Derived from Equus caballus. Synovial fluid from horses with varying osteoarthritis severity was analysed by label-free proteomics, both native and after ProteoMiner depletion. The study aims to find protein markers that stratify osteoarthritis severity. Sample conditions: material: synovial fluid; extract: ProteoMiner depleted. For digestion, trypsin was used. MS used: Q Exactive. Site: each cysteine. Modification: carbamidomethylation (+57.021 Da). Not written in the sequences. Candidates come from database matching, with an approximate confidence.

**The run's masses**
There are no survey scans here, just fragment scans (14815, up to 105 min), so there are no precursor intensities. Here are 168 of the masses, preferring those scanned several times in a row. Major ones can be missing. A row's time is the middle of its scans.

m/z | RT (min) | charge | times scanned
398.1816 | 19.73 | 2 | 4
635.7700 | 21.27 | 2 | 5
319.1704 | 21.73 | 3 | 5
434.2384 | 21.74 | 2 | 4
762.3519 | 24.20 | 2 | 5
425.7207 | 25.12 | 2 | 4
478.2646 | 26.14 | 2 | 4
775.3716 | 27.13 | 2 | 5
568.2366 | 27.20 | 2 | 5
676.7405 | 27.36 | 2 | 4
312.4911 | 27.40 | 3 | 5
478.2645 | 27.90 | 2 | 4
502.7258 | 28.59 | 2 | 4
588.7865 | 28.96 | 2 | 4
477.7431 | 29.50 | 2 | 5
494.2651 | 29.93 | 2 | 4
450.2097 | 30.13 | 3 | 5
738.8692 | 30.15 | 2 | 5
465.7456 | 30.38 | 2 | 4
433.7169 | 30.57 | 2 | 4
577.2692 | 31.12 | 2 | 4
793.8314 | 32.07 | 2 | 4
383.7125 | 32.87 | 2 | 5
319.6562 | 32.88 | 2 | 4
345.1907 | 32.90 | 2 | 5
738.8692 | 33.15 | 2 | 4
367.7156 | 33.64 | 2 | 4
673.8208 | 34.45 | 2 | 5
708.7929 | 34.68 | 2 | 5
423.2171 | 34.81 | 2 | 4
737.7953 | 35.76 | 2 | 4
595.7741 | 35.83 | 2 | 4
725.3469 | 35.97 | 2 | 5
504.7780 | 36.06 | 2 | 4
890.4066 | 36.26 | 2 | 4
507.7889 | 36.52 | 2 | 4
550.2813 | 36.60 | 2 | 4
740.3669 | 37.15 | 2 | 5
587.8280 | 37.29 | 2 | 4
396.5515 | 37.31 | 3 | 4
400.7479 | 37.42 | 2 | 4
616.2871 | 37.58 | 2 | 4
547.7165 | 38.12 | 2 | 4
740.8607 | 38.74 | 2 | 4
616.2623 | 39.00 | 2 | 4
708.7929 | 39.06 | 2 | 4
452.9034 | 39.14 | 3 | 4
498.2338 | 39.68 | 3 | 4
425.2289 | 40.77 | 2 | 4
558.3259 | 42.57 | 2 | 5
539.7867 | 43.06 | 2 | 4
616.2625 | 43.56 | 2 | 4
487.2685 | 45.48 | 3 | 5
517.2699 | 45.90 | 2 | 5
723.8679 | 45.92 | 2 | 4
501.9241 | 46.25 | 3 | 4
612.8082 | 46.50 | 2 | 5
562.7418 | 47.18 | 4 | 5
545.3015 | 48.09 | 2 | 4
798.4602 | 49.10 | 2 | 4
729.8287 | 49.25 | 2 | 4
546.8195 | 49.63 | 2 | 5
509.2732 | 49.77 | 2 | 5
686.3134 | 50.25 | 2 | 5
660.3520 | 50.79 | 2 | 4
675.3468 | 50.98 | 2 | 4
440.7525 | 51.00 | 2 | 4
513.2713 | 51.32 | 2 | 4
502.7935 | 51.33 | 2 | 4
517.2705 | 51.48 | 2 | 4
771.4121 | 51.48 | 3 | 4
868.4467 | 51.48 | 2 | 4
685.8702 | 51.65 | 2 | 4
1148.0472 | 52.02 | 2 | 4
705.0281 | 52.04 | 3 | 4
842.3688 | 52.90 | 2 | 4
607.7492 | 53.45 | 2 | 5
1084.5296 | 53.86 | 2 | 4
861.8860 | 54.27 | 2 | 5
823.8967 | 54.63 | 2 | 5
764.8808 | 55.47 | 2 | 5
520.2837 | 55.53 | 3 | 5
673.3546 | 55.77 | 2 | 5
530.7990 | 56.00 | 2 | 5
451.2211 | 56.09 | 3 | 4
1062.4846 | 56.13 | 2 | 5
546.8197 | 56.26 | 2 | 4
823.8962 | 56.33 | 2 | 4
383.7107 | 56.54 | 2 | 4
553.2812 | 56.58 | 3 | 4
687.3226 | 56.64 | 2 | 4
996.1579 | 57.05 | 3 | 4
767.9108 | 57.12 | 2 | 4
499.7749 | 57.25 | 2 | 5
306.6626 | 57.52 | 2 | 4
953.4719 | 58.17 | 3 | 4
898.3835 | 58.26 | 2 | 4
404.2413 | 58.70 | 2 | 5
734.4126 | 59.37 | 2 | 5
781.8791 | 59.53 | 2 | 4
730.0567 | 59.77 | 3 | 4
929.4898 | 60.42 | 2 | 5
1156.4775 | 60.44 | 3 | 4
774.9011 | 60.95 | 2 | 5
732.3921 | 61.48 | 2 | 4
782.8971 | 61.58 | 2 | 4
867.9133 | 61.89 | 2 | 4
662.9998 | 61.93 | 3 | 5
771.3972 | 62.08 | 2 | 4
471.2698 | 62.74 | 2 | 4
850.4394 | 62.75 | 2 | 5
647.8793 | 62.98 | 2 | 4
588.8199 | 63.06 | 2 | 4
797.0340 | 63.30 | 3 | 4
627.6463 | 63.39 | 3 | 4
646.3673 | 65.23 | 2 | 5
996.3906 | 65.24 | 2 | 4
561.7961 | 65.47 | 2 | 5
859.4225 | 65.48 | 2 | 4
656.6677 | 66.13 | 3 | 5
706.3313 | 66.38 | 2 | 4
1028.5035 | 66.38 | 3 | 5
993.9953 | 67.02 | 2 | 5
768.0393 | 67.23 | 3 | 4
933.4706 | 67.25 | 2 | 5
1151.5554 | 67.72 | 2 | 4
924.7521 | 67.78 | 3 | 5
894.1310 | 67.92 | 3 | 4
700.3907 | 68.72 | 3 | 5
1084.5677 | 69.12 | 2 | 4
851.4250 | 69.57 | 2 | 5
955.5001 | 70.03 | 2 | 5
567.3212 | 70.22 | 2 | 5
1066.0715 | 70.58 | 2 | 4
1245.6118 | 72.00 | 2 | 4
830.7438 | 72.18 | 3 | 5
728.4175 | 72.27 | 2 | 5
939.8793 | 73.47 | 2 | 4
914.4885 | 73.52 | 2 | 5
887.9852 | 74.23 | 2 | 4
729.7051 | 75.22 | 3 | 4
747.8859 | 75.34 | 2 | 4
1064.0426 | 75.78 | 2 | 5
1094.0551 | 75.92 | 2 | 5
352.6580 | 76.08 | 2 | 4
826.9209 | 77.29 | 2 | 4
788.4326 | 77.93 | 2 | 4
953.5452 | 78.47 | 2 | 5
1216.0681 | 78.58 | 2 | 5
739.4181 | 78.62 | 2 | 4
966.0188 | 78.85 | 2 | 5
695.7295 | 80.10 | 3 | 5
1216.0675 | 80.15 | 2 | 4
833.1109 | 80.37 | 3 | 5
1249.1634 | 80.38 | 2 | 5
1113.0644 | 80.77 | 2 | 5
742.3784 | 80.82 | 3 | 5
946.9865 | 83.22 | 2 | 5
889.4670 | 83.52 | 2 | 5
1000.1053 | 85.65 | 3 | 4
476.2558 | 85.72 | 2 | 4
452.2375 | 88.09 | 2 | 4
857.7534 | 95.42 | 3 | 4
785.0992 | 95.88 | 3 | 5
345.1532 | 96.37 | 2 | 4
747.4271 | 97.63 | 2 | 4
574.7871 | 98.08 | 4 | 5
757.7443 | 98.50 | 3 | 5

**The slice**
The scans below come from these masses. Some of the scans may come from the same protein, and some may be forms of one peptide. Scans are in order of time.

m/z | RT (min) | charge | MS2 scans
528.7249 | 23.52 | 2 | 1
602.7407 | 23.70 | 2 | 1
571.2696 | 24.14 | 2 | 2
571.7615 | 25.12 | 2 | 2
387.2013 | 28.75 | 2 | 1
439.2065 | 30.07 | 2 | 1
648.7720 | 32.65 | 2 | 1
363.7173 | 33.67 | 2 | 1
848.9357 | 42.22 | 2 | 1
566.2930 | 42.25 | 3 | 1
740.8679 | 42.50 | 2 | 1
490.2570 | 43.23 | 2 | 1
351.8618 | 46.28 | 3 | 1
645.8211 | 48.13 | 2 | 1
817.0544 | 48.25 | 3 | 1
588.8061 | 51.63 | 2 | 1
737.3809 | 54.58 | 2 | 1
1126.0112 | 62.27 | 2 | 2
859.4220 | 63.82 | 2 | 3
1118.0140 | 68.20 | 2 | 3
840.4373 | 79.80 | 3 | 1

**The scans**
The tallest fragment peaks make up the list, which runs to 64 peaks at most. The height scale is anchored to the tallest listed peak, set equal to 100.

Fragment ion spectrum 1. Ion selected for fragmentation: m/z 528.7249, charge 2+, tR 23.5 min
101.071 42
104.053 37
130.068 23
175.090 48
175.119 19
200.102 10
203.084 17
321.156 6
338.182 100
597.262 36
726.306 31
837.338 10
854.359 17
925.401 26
Candidate: MAQESGDYR - 0.99
Explained peaks:
  101.071 imm(Q)
  104.053 imm(M)
  175.090 a2+
  175.119 y1+
  200.102 internal AQ
  203.084 b2+
  321.156 y2-NH3+
  338.182 y2+
  597.262 y5+
  726.306 y6+
  837.338 y7-NH3+
  854.359 y7+
  925.401 y8+

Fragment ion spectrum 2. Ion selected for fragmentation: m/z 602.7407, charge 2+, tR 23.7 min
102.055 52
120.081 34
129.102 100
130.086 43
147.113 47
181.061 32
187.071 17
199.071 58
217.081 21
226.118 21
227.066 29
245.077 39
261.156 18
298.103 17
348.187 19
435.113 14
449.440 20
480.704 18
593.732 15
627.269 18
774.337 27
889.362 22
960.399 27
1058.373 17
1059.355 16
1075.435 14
Candidate: EDADFQESNK plus a sodium ion in place of a proton (+21.982 Da), site not determined - 0.90
Explained peaks:
  102.055 a1+
  120.081 imm(F)
  129.102 y1-H2O+
  130.086 y1-NH3+
  147.113 y1+
  187.071 internal DA
  217.081 a2+
  227.066 b2-H2O+
  245.077 b2+
  261.156 y2+
  298.103 b3-H2O+
  348.187 y3+
  480.704 y8++
  593.732 precursor-H2O++
  627.269 y5+
  774.337 y6+
  889.362 y7+
  960.399 y8+
  1058.373 b9+
  1075.435 y9+

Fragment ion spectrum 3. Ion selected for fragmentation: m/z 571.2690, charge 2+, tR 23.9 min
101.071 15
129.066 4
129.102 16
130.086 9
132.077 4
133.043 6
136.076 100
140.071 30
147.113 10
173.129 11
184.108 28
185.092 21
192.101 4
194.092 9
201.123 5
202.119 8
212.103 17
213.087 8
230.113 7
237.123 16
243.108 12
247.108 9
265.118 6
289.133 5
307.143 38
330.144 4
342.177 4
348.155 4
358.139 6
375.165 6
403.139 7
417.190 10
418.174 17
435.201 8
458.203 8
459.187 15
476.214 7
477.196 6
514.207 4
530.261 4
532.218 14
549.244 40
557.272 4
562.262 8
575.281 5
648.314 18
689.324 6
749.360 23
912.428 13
Candidate: QTYTVNQCK - 0.99
Explained peaks:
  101.071 a1+
  129.102 y1-H2O+
  130.086 y1-NH3+
  133.043 imm(C(cam))
  136.076 imm(Y)
  147.113 y1+
  173.129 internal TV-CO
  201.123 internal TV
  202.119 a2+
  212.103 b2-H2O+
  213.087 b2-NH3+
  230.113 b2+
  237.123 internal TY-CO
  243.108 internal NQ
  247.108 internal TY-H2O
  265.118 internal TY
  289.133 y2-H2O+
  307.143 y2+
  342.177 internal VNQ
  375.165 b3-H2O+
  403.139 internal NQC
  417.190 y3-H2O+
  418.174 y3-NH3+
  435.201 y3+
  476.214 b4-H2O+
  477.196 b4-NH3+
  532.218 y4-NH3+
  549.244 y4+
  562.262 precursor-H2O++
  575.281 b5-H2O+
  648.314 y5+
  689.324 b6-H2O+
  749.360 y6+
  912.428 y7+

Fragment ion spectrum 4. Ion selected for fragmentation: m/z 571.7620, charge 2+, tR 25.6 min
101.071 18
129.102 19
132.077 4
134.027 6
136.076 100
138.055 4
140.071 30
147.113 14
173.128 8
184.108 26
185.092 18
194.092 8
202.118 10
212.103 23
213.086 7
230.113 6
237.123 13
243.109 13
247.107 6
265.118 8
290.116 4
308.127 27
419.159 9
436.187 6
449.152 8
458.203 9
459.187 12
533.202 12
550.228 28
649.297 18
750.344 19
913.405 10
Relative to scan 3, this peptide measures about 0.99 Da heavier. The peaks in common include scan 3's b2+ and y1+. Shifted by that mass: that scan's y3+ to 436.187, y4+ to 550.228, y5+ to 649.297, y6+ to 750.344, y7+ to 913.405.
Candidate: QTYTVNQ[+0.9840]CK - 0.98
Explained peaks:
  101.071 a1+
  129.102 y1-H2O+
  136.076 imm(Y)
  147.113 y1+
  202.118 a2+
  212.103 b2-H2O+
  213.086 b2-NH3+
  230.113 b2+
  237.123 internal TY-CO
  247.107 internal TY-H2O
  265.118 internal TY
  290.116 y2-NH3+
  419.159 y3-NH3+
  436.187 y3+
  533.202 y4-NH3+
  550.228 y4+
  649.297 y5+
  750.344 y6+
  913.405 y7+

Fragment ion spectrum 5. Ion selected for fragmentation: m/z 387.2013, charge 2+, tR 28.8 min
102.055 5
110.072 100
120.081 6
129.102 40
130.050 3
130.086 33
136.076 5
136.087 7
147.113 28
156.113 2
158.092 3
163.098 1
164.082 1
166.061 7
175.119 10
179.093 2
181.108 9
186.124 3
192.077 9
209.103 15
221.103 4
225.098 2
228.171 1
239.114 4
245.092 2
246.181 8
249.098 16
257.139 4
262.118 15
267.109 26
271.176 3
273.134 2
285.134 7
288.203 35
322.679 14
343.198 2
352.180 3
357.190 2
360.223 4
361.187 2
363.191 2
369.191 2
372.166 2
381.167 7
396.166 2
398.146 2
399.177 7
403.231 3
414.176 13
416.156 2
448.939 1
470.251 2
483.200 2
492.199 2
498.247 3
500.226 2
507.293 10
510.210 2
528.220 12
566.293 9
Candidate: HFEGGVK - 0.85
Explained peaks:
  102.055 imm(E)
  110.072 imm(H)
  120.081 imm(F)
  129.102 y1-H2O+
  130.086 y1-NH3+
  147.113 y1+
  228.171 y2-H2O+
  246.181 y2+
  257.139 a2+
  285.134 b2+
  343.198 y4-NH3+
  360.223 y4+
  396.166 b3-H2O+
  414.176 b3+
  500.226 a5+
  510.210 b5-H2O+
  528.220 b5+

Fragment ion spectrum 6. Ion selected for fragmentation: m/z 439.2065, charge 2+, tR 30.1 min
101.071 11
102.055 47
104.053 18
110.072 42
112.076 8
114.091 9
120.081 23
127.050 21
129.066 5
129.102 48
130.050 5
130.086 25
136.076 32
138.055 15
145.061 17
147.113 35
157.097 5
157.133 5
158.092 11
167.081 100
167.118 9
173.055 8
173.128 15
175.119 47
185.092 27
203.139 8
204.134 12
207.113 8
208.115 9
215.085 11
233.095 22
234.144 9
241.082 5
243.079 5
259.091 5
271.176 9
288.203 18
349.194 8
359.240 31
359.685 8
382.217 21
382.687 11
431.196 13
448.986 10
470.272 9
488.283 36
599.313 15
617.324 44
Candidate: EMEEALR - 0.99
Explained peaks:
  102.055 a1+
  104.053 imm(M)
  158.092 y1-NH3+
  175.119 y1+
  233.095 a2+
  243.079 b2-H2O+
  271.176 y2-NH3+
  288.203 y2+
  359.240 y3+
  470.272 y4-H2O+
  488.283 y4+
  599.313 y5-H2O+
  617.324 y5+

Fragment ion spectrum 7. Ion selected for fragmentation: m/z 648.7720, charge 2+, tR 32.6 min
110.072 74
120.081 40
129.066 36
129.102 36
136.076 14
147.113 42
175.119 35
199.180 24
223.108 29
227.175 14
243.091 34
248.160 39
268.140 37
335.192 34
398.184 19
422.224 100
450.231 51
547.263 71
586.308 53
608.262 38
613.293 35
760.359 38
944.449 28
Candidate: QCTM[+15.9949]FYSTSR - 0.90
Explained peaks:
  120.081 imm(F)
  136.076 imm(Y)
  175.119 y1+
  450.231 y4+
  613.293 y5+
  760.359 y6+
  944.449 y8-CH4SO+

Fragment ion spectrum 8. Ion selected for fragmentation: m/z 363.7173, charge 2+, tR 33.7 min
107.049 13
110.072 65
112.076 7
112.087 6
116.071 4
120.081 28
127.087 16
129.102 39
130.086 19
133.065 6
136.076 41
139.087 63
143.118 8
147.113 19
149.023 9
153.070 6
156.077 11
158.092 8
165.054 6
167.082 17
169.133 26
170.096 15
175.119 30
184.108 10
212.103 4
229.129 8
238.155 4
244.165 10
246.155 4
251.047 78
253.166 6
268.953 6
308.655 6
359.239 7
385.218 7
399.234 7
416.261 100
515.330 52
Candidate: NPVGLAR - 0.99
Explained peaks:
  112.087 imm(R-NH3)
  158.092 y1-NH3+
  175.119 y1+
  184.108 a2+
  212.103 b2+
  229.129 y2-NH3+
  246.155 y2+
  359.239 y3+
  399.234 y4-NH3+
  416.261 y4+
  515.330 y5+

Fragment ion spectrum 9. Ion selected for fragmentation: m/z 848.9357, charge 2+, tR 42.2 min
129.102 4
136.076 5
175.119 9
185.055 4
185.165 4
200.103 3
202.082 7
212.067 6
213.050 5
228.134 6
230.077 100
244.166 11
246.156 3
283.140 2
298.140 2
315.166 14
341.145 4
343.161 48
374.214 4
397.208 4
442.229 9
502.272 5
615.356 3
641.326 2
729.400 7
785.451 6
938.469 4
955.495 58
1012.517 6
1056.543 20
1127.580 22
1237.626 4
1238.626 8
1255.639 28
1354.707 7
Candidate: DNLVQATPENIQQAR - 0.99
Explained peaks:
  175.119 y1+
  200.103 internal QA
  202.082 a2+
  212.067 b2-H2O+
  213.050 b2-NH3+
  228.134 internal NL
  230.077 b2+
  246.156 y2+
  315.166 a3+
  341.145 internal PEN
  343.161 b3+
  374.214 y3+
  442.229 b4+
  502.272 y4+
  615.356 y5+
  641.326 b6+
  729.400 y6+
  938.469 y8-NH3+
  955.495 y8+
  1056.543 y9+
  1127.580 y10+
  1237.626 y11-H2O+
  1255.639 y11+
  1354.707 y12+

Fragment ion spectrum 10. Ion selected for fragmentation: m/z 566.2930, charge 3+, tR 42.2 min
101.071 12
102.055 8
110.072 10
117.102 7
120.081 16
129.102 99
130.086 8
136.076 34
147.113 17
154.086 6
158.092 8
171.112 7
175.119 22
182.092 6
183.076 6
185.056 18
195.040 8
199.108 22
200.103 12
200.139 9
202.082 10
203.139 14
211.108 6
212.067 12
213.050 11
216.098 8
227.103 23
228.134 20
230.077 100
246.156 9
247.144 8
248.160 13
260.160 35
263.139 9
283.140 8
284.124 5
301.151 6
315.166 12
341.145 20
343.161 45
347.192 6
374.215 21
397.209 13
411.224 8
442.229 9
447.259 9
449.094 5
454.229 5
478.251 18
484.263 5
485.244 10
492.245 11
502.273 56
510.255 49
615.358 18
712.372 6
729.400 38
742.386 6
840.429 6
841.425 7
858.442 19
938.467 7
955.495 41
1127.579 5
The same neutral mass as scan 9, at another charge and at about the same time. The peaks in common include that scan's y1+, y2+, y3+, y4+, y5+, y6+, y8+ and y10+.
Candidate: DNLVQATPENIQQAR - 0.99
Explained peaks:
  101.071 imm(Q)
  102.055 imm(E)
  158.092 y1-NH3+
  171.112 internal TP-CO
  175.119 y1+
  199.108 internal TP
  200.103 internal QA
  200.139 internal NL-CO
  202.082 a2+
  212.067 b2-H2O+
  213.050 b2-NH3+
  227.103 internal PE
  228.134 internal NL
  230.077 b2+
  246.156 y2+
  283.140 internal QAT-H2O
  301.151 internal QAT
  315.166 a3+
  341.145 internal PEN
  343.161 b3+
  374.215 y3+
  442.229 b4+
  454.229 internal PENI
  478.251 y8++
  484.263 y4-H2O+
  485.244 y4-NH3+
  502.273 y4+
  615.358 y5+
  712.372 y6-NH3+
  729.400 y6+
  840.429 y7-H2O+
  841.425 y7-H2O+ M+1
  858.442 y7+
  938.467 y8-NH3+
  955.495 y8+
  1127.579 y10+

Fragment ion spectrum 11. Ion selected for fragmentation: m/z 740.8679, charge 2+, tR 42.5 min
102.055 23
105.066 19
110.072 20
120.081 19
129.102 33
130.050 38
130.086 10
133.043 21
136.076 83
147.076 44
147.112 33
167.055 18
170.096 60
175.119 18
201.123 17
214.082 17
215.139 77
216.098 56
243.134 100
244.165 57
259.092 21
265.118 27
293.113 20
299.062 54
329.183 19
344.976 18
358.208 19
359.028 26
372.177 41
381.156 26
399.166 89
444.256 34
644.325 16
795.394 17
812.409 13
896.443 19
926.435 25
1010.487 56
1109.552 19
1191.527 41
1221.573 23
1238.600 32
Candidate: LEEVNTYRTDLQ - 0.99
Explained peaks:
  102.055 imm(E)
  130.050 y1-NH3+
  136.076 imm(Y)
  147.076 y1+
  215.139 a2+
  243.134 b2+
  372.177 b3+
  795.394 y6+
  896.443 y7+
  1010.487 y8+
  1109.552 y9+
  1221.573 b10+
  1238.600 y10+

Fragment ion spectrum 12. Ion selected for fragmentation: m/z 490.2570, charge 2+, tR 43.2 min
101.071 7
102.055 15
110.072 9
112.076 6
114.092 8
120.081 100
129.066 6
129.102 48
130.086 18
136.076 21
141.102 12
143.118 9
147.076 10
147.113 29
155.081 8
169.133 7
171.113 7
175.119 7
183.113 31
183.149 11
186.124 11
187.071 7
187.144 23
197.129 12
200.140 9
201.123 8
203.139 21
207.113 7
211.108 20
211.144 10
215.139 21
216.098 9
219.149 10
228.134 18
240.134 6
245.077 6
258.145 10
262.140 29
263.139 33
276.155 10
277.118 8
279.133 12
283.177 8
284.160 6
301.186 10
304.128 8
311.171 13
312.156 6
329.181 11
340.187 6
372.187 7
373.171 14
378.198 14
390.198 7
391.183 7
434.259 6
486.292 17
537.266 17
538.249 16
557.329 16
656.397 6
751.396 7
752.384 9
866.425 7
Candidate: LNTLFQ[+0.9840]DK - 0.75
Explained peaks:
  120.081 imm(F)
  129.102 y1-H2O+
  130.086 y1-NH3+
  147.113 y1+
  200.140 a2+
  211.108 b2-NH3+
  228.134 b2+
  262.140 y2+
  301.186 a3+
  311.171 b3-H2O+
  312.156 b3-NH3+
  329.181 b3+
  373.171 y3-H2O+
  391.183 y3+
  538.249 y4+
  752.384 y6+
  866.425 y7+

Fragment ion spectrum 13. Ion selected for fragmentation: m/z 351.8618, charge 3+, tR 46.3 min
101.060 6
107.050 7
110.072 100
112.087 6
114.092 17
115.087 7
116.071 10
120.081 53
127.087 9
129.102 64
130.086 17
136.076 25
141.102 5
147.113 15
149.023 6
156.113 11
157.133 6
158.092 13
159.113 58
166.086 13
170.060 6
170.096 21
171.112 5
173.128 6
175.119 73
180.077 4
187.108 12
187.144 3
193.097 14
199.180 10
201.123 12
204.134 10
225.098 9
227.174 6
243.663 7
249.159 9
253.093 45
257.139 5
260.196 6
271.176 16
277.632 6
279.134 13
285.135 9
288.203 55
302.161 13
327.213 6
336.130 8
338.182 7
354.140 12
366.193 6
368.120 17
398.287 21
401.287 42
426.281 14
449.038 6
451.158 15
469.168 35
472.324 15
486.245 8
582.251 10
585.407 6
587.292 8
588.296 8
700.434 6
Candidate: TDHDLALLR - 0.99
Explained peaks:
  110.072 imm(H)
  112.087 imm(R-NH3)
  158.092 y1-NH3+
  175.119 y1+
  271.176 y2-NH3+
  288.203 y2+
  336.130 b3-H2O+
  354.140 b3+
  368.120 internal DHD
  401.287 y3+
  451.158 b4-H2O+
  469.168 b4+
  472.324 y4+
  582.251 b5+
  585.407 y5+
  700.434 y6+

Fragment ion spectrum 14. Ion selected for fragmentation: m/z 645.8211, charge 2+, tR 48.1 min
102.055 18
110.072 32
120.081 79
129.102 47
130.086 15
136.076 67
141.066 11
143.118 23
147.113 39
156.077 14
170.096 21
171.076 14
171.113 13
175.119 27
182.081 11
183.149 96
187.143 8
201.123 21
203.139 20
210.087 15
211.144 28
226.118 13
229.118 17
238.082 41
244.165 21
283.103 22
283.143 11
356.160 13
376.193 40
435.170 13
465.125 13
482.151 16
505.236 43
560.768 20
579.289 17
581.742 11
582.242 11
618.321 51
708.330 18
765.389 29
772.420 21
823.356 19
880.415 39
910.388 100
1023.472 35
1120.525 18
Candidate: VAPLSDEFREGA - 0.99
Explained peaks:
  102.055 imm(E)
  120.081 imm(F)
  143.118 a2+
  171.113 b2+
  560.768 y10++
  579.289 y5+
  708.330 y6+
  823.356 y7+
  910.388 y8+
  1023.472 y9+
  1120.525 y10+

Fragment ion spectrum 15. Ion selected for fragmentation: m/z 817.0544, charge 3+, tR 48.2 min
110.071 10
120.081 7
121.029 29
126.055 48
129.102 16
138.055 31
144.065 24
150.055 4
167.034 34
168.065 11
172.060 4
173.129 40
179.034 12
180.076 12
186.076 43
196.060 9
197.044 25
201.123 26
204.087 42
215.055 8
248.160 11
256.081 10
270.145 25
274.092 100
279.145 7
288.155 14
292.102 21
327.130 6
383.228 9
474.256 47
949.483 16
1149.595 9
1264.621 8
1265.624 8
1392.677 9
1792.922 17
Candidate: TVSIQDTVSSSTLPETK with O-linked sugar of composition HexNAc1Hex1NeuAc1 (+656.228 Da); the site is not settled - 0.90
Explained peaks:
  129.102 y1-H2O+
  138.055 HexNAc fragment oxonium
  144.065 HexNAc fragment oxonium
  168.065 HexNAc-2H2O oxonium
  173.129 a2+
  186.076 HexNAc-H2O oxonium
  201.123 b2+
  204.087 HexNAc oxonium
  248.160 y2+
  270.145 b3-H2O+
  274.092 NeuAc-H2O oxonium
  288.155 b3+
  292.102 NeuAc oxonium
  383.228 b4-H2O+
  474.256 y4+
  949.483 y9+
  1149.595 y11+
  1264.621 y12+
  1265.624 y12+ M+1
  1392.677 y13+
  1792.922 Y0+

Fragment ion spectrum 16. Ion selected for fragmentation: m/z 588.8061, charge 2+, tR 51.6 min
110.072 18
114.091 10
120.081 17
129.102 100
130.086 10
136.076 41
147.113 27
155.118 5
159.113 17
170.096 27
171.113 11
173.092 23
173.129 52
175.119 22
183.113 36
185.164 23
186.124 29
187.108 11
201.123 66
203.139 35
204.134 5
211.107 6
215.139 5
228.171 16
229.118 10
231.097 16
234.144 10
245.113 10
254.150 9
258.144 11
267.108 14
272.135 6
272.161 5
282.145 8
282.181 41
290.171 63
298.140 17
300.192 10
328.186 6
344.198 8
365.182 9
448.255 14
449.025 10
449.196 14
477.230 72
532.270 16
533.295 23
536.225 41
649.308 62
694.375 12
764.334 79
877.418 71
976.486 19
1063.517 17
Candidate: LSVLDLSCNR - 0.99
Explained peaks:
  159.113 internal SV-CO
  173.129 a2+
  175.119 y1+
  183.113 b2-H2O+
  187.108 internal SV
  201.123 b2+
  229.118 internal LD
  272.135 y2-NH3+
  282.181 b3-H2O+
  300.192 b3+
  328.186 internal VLD
  449.196 y3+
  532.270 y9++
  536.225 y4+
  649.308 y5+
  764.334 y6+
  877.418 y7+
  976.486 y8+
  1063.517 y9+

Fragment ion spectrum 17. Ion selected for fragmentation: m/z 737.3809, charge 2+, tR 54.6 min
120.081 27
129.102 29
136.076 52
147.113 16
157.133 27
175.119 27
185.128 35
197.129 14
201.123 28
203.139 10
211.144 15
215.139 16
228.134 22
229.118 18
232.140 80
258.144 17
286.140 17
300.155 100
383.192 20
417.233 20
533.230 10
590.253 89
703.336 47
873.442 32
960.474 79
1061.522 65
Candidate: IADLTSGLIGGEDGR - 0.99
Explained peaks:
  157.133 a2+
  175.119 y1+
  185.128 b2+
  197.129 internal LT-H2O
  201.123 internal DL-CO
  215.139 internal LT
  228.134 internal IGG
  229.118 internal DL
  232.140 y2+
  258.144 internal SGL
  300.155 b3+
  533.230 y5+
  590.253 y6+
  703.336 y7+
  873.442 y9+
  960.474 y10+
  1061.522 y11+

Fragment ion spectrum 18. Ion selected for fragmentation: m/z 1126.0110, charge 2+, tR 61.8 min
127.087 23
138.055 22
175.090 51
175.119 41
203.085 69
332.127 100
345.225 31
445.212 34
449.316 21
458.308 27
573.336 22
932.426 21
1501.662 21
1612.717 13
Candidate: AMELLQEEDLM[+15.9949]DEDDIAVR - 0.90
Explained peaks:
  175.090 a2+
  175.119 y1+
  203.085 b2+
  332.127 b3+
  345.225 y3+
  445.212 b4+
  458.308 y4+
  573.336 y5+
  932.426 y8+
  1501.662 y13-CH4SO+

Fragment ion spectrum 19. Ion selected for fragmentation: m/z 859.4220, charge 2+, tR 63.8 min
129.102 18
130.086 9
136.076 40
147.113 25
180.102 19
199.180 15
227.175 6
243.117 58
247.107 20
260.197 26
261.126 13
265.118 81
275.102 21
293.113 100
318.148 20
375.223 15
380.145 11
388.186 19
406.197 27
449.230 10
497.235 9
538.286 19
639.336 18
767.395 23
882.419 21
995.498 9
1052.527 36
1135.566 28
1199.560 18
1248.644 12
Candidate: EYLIM[+15.9949]GLDGATYDLK - 0.99
Explained peaks:
  129.102 y1-H2O+
  130.086 y1-NH3+
  136.076 imm(Y)
  147.113 y1+
  199.180 internal LI-CO
  227.175 internal LI
  260.197 y2+
  261.126 internal IM[+15.9949]
  265.118 a2+
  275.102 b2-H2O+
  293.113 b2+
  318.148 internal IM[+15.9949]G
  375.223 y3+
  380.145 internal TYD
  388.186 b3-H2O+
  406.197 b3+
  538.286 y4+
  639.336 y5+
  767.395 y7+
  882.419 y8+
  995.498 y9+
  1052.527 y10+
  1135.566 y11-CH4SO+
  1199.560 y11+
  1248.644 y12-CH4SO+

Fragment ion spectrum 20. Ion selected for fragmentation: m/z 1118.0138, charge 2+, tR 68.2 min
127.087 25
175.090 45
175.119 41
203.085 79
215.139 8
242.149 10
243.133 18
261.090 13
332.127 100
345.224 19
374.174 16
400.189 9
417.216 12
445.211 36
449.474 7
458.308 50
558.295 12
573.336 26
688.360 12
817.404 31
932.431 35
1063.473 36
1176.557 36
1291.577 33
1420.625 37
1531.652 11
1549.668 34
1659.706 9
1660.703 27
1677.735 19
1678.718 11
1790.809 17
Relative to scan 18, the neutral mass is about 15.99 Da lighter. Recurring here: scan 18's b2+, b3+, b4+, y1+, y3+, y4+, y5+ and y8+.
Candidate: AMELLQEEDLMDEDDIAVR - 0.99
Explained peaks:
  175.090 a2+
  175.119 y1+
  203.085 b2+
  215.139 internal EL-CO
  242.149 internal LQ
  243.133 internal EL
  261.090 internal ME
  332.127 b3+
  345.224 y3+
  374.174 internal MEL
  417.216 a4+
  445.211 b4+
  458.308 y4+
  558.295 b5+
  573.336 y5+
  688.360 y6+
  817.404 y7+
  932.431 y8+
  1063.473 y9+
  1176.557 y10+
  1291.577 y11+
  1420.625 y12+
  1531.652 y13-H2O+
  1549.668 y13+
  1659.706 y14-H2O+
  1660.703 y14-NH3+
  1677.735 y14+
  1790.809 y15+

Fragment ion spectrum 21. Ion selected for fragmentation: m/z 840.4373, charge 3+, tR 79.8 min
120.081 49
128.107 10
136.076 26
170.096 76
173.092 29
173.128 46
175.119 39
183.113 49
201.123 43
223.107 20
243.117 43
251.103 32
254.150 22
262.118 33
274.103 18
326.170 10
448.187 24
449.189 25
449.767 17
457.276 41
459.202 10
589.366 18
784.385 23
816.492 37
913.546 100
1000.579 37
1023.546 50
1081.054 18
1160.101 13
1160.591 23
Candidate: VTASDPLDALGSEGALSPGGLTSLLR with a sodium ion in place of a proton (+21.982 Da) (unlocalised) - 0.40
Explained peaks:
  173.092 internal TA
  173.128 a2+
  175.119 y1+
  183.113 b2-H2O+
  201.123 b2+
  223.107 internal LD[+21.9819]-CO
  251.103 internal LD[+21.9819]
  254.150 b3-H2O+
  274.103 internal ASD
  326.170 internal DPL
  457.276 y9++
  589.366 y5+
  816.492 y8+
  913.546 y9+
  1000.579 y10+
  1023.546 y21++
  1081.054 y22++
  1160.101 y24++

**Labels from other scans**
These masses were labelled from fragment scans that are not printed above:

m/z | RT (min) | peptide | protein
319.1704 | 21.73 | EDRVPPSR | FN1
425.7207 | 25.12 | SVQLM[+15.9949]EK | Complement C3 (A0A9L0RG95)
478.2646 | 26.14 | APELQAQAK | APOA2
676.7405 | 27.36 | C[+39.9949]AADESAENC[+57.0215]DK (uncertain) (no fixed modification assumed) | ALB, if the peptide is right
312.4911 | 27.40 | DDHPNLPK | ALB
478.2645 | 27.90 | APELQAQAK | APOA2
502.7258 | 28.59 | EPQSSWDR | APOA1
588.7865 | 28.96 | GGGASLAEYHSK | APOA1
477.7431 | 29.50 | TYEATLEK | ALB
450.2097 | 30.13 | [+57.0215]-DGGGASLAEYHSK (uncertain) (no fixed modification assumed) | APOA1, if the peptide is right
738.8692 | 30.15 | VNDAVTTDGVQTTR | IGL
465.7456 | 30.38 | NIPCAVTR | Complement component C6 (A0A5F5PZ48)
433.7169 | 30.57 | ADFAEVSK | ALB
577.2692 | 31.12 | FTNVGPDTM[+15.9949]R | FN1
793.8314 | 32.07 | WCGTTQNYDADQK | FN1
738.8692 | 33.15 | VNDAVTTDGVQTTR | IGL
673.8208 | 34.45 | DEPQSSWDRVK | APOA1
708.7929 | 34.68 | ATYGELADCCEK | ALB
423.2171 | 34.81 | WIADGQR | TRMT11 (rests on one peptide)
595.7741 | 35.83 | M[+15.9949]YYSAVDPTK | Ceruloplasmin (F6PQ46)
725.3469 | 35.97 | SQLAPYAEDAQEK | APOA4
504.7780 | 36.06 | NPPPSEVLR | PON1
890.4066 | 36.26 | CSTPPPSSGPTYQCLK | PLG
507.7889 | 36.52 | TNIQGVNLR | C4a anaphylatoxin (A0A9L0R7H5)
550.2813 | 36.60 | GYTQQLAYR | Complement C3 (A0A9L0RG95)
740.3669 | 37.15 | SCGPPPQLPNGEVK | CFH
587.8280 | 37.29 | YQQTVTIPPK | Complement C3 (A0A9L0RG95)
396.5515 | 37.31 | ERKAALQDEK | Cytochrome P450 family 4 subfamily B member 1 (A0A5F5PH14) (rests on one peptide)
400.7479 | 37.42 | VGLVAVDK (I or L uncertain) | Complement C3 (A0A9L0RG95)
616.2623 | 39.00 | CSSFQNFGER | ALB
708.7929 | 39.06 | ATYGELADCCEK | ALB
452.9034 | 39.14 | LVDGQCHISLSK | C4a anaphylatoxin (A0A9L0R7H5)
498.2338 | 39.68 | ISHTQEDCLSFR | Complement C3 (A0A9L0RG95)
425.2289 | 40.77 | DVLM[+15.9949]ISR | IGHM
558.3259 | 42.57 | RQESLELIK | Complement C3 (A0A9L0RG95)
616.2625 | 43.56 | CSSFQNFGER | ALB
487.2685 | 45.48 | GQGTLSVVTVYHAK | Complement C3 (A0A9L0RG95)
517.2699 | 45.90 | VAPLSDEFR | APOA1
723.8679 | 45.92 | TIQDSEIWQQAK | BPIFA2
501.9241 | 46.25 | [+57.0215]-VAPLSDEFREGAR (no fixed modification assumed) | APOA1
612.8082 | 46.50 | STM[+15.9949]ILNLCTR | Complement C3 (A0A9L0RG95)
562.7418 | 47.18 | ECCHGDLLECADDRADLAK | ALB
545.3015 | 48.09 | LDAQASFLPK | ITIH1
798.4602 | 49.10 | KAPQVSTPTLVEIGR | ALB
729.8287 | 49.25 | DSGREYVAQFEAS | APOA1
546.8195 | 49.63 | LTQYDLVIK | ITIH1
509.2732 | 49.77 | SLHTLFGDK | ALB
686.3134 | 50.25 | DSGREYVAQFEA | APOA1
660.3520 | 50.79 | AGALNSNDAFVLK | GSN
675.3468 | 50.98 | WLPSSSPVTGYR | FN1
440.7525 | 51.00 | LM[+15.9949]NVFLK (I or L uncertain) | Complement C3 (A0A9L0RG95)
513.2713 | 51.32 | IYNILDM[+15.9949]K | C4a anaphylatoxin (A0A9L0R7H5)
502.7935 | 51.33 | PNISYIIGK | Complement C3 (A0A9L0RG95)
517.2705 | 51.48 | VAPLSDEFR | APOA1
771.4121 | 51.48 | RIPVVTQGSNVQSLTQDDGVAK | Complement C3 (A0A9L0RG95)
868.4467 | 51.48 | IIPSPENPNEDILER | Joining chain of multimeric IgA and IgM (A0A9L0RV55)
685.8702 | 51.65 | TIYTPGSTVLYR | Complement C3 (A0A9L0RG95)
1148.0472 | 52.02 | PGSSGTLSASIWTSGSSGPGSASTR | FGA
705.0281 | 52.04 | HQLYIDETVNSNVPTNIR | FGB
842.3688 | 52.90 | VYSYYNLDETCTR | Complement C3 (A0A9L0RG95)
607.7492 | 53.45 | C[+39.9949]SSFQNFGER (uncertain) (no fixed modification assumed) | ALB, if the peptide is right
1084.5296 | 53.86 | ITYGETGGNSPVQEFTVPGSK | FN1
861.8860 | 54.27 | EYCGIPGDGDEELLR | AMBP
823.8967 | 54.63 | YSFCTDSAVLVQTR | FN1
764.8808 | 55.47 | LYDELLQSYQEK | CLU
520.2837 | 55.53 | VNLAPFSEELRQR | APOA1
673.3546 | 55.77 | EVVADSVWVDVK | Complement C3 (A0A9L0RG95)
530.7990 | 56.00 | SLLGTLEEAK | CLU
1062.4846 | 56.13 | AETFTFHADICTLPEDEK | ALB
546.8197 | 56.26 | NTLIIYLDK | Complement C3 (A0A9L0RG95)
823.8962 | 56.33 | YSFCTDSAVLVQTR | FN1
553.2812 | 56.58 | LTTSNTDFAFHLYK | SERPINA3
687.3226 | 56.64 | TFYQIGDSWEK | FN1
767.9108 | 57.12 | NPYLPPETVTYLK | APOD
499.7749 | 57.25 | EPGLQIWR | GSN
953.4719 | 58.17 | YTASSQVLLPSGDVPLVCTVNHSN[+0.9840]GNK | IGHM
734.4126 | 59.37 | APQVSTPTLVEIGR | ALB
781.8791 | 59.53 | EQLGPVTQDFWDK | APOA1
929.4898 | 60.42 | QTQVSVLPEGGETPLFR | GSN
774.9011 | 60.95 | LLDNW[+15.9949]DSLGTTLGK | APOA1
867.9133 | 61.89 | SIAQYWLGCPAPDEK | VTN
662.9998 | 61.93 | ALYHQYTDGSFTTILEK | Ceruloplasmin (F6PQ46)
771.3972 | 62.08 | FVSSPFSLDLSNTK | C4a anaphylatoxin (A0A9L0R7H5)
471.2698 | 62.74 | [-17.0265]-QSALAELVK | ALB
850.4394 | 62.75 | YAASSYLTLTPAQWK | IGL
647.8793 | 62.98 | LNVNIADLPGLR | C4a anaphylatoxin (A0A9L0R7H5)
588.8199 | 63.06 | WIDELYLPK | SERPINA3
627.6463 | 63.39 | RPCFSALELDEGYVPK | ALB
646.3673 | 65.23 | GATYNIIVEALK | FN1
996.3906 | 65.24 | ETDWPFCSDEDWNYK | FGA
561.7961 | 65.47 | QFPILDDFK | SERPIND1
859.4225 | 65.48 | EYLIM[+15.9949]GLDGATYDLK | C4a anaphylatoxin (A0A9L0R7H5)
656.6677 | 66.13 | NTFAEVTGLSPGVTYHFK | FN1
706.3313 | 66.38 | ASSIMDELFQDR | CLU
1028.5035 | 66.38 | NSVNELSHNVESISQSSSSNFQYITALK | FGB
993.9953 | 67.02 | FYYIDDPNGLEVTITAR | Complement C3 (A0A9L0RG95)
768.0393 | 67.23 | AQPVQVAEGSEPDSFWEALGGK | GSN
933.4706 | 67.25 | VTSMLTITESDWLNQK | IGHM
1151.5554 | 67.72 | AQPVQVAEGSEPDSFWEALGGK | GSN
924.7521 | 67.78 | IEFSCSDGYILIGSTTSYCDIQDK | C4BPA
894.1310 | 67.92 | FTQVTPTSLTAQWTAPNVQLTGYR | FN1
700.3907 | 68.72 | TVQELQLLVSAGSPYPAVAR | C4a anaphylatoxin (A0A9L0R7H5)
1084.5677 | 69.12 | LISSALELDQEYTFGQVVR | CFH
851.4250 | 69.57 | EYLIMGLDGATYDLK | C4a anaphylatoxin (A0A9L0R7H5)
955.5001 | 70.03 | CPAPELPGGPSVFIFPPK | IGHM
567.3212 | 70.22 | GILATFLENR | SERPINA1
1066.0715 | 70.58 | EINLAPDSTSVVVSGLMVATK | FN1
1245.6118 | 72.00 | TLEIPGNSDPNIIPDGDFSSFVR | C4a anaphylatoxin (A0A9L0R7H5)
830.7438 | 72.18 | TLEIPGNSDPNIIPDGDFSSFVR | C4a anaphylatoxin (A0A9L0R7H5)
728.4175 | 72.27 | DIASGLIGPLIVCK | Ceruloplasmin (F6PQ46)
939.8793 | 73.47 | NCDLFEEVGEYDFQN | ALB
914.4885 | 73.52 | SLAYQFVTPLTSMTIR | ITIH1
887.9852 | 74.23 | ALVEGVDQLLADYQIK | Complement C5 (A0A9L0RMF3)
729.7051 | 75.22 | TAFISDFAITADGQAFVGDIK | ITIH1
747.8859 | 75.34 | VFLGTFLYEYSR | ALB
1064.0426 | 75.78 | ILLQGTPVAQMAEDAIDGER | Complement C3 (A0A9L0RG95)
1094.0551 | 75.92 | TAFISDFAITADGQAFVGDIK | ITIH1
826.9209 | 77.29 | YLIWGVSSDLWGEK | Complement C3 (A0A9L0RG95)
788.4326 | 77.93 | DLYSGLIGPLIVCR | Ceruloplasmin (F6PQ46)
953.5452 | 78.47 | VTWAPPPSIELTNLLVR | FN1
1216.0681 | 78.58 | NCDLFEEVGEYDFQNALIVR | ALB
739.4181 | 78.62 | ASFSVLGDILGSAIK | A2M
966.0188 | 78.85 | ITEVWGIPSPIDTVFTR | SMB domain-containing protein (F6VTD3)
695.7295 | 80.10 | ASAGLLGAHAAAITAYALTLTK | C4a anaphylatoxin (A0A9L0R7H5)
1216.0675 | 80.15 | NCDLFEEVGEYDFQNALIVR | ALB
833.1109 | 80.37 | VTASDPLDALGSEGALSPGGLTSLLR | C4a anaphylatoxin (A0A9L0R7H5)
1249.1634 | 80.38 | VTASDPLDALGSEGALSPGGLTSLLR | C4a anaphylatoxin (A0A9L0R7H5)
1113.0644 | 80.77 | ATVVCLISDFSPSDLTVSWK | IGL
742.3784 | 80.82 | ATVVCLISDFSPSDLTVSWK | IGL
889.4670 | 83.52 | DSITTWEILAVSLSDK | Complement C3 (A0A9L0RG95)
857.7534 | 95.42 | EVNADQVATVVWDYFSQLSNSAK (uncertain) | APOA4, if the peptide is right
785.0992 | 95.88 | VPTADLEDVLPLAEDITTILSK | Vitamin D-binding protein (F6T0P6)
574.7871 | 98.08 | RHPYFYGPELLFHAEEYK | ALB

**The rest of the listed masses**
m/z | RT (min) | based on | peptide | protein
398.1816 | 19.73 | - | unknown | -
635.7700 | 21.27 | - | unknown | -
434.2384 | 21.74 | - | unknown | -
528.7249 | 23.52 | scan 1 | MAQESGDYR | C4a anaphylatoxin (A0A9L0R7H5)
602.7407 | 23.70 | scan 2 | EDADFQESNK + a sodium ion in place of a proton (+21.982 Da) (site open) | Ceruloplasmin (F6PQ46)
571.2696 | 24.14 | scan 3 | QTYTVNQCK | Ceruloplasmin (F6PQ46)
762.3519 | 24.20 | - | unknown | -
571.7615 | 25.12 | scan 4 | QTYTVNQ[+0.9840]CK | Ceruloplasmin (F6PQ46)
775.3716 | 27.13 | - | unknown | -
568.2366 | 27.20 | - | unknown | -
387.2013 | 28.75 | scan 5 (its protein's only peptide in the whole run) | HFEGGVK | TTC39A (rests on one peptide)
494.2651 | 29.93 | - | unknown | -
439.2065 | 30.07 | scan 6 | EMEEALR | ITIH3
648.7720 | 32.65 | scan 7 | QCTM[+15.9949]FYSTSR | Complement C5 (A0A9L0RMF3)
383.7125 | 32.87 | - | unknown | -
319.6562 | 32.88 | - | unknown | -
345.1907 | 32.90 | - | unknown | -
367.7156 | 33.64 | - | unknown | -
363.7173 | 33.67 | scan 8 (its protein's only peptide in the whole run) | NPVGLAR | OTOF (rests on one peptide)
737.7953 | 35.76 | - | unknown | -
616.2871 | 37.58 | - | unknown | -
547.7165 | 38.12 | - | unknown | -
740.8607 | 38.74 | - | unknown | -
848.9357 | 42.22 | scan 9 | DNLVQATPENIQQAR | ITIH3
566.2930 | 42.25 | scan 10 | DNLVQATPENIQQAR | ITIH3
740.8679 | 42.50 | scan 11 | LEEVNTYRTDLQ | APOA4
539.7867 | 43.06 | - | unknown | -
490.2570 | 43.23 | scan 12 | LNTLFQ[+0.9840]DK (uncertain) | APOA4, if the peptide is right
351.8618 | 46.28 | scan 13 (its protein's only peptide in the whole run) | TDHDLALLR | Coagulation factor VII (F7ABW7) (rests on one peptide)
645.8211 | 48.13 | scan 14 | VAPLSDEFREGA | APOA1
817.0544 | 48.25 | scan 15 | TVSIQDTVSSSTLPETK, carrying O-linked sugar of composition HexNAc1Hex1NeuAc1 (+656.228 Da) at an undetermined site | SERPING1
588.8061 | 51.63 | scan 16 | LSVLDLSCNR | CD14
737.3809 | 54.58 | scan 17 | IADLTSGLIGGEDGR | GPLD1
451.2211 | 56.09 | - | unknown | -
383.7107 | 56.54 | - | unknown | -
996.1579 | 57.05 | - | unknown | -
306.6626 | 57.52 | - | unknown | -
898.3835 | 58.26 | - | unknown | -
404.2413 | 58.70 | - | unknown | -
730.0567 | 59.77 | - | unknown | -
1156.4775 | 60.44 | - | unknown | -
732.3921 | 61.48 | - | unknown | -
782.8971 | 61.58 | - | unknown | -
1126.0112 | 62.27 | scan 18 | AMELLQEEDLM[+15.9949]DEDDIAVR | C4a anaphylatoxin (A0A9L0R7H5)
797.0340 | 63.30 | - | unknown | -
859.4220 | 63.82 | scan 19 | EYLIM[+15.9949]GLDGATYDLK | C4a anaphylatoxin (A0A9L0R7H5)
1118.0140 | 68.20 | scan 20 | AMELLQEEDLMDEDDIAVR | C4a anaphylatoxin (A0A9L0R7H5)
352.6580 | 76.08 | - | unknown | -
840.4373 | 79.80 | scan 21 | VTASDPLDALGSEGALSPGGLTSLLR and a sodium ion in place of a proton (+21.982 Da), position not fixed by the fragments (only a guess) | C4a anaphylatoxin (A0A9L0R7H5), if the peptide is right
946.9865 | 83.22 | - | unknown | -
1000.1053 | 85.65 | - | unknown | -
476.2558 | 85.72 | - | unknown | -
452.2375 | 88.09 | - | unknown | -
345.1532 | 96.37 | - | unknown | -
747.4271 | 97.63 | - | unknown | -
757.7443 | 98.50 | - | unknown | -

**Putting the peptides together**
- Scans 1, 18, 19 and 20: 3 peptides of C4a anaphylatoxin (LOC100059239, A0A9L0R7H5). These scans cover residues 757-775, 1220-1228 and 1682-1696 of its 1744 residues. Scan 21 may belong here too.
- Scans 2, 3 and 4: 2 peptides of Ceruloplasmin (CP, F6PQ46). These scans cover residues 609-618 and 710-718 of its 1066 residues.
- Scans 6, 9 and 10: 2 peptides of Inter-alpha-trypsin inhibitor heavy chain H3 (ITIH3, F7AE68). These scans cover residues 327-341 and 531-537 of its 884 residues.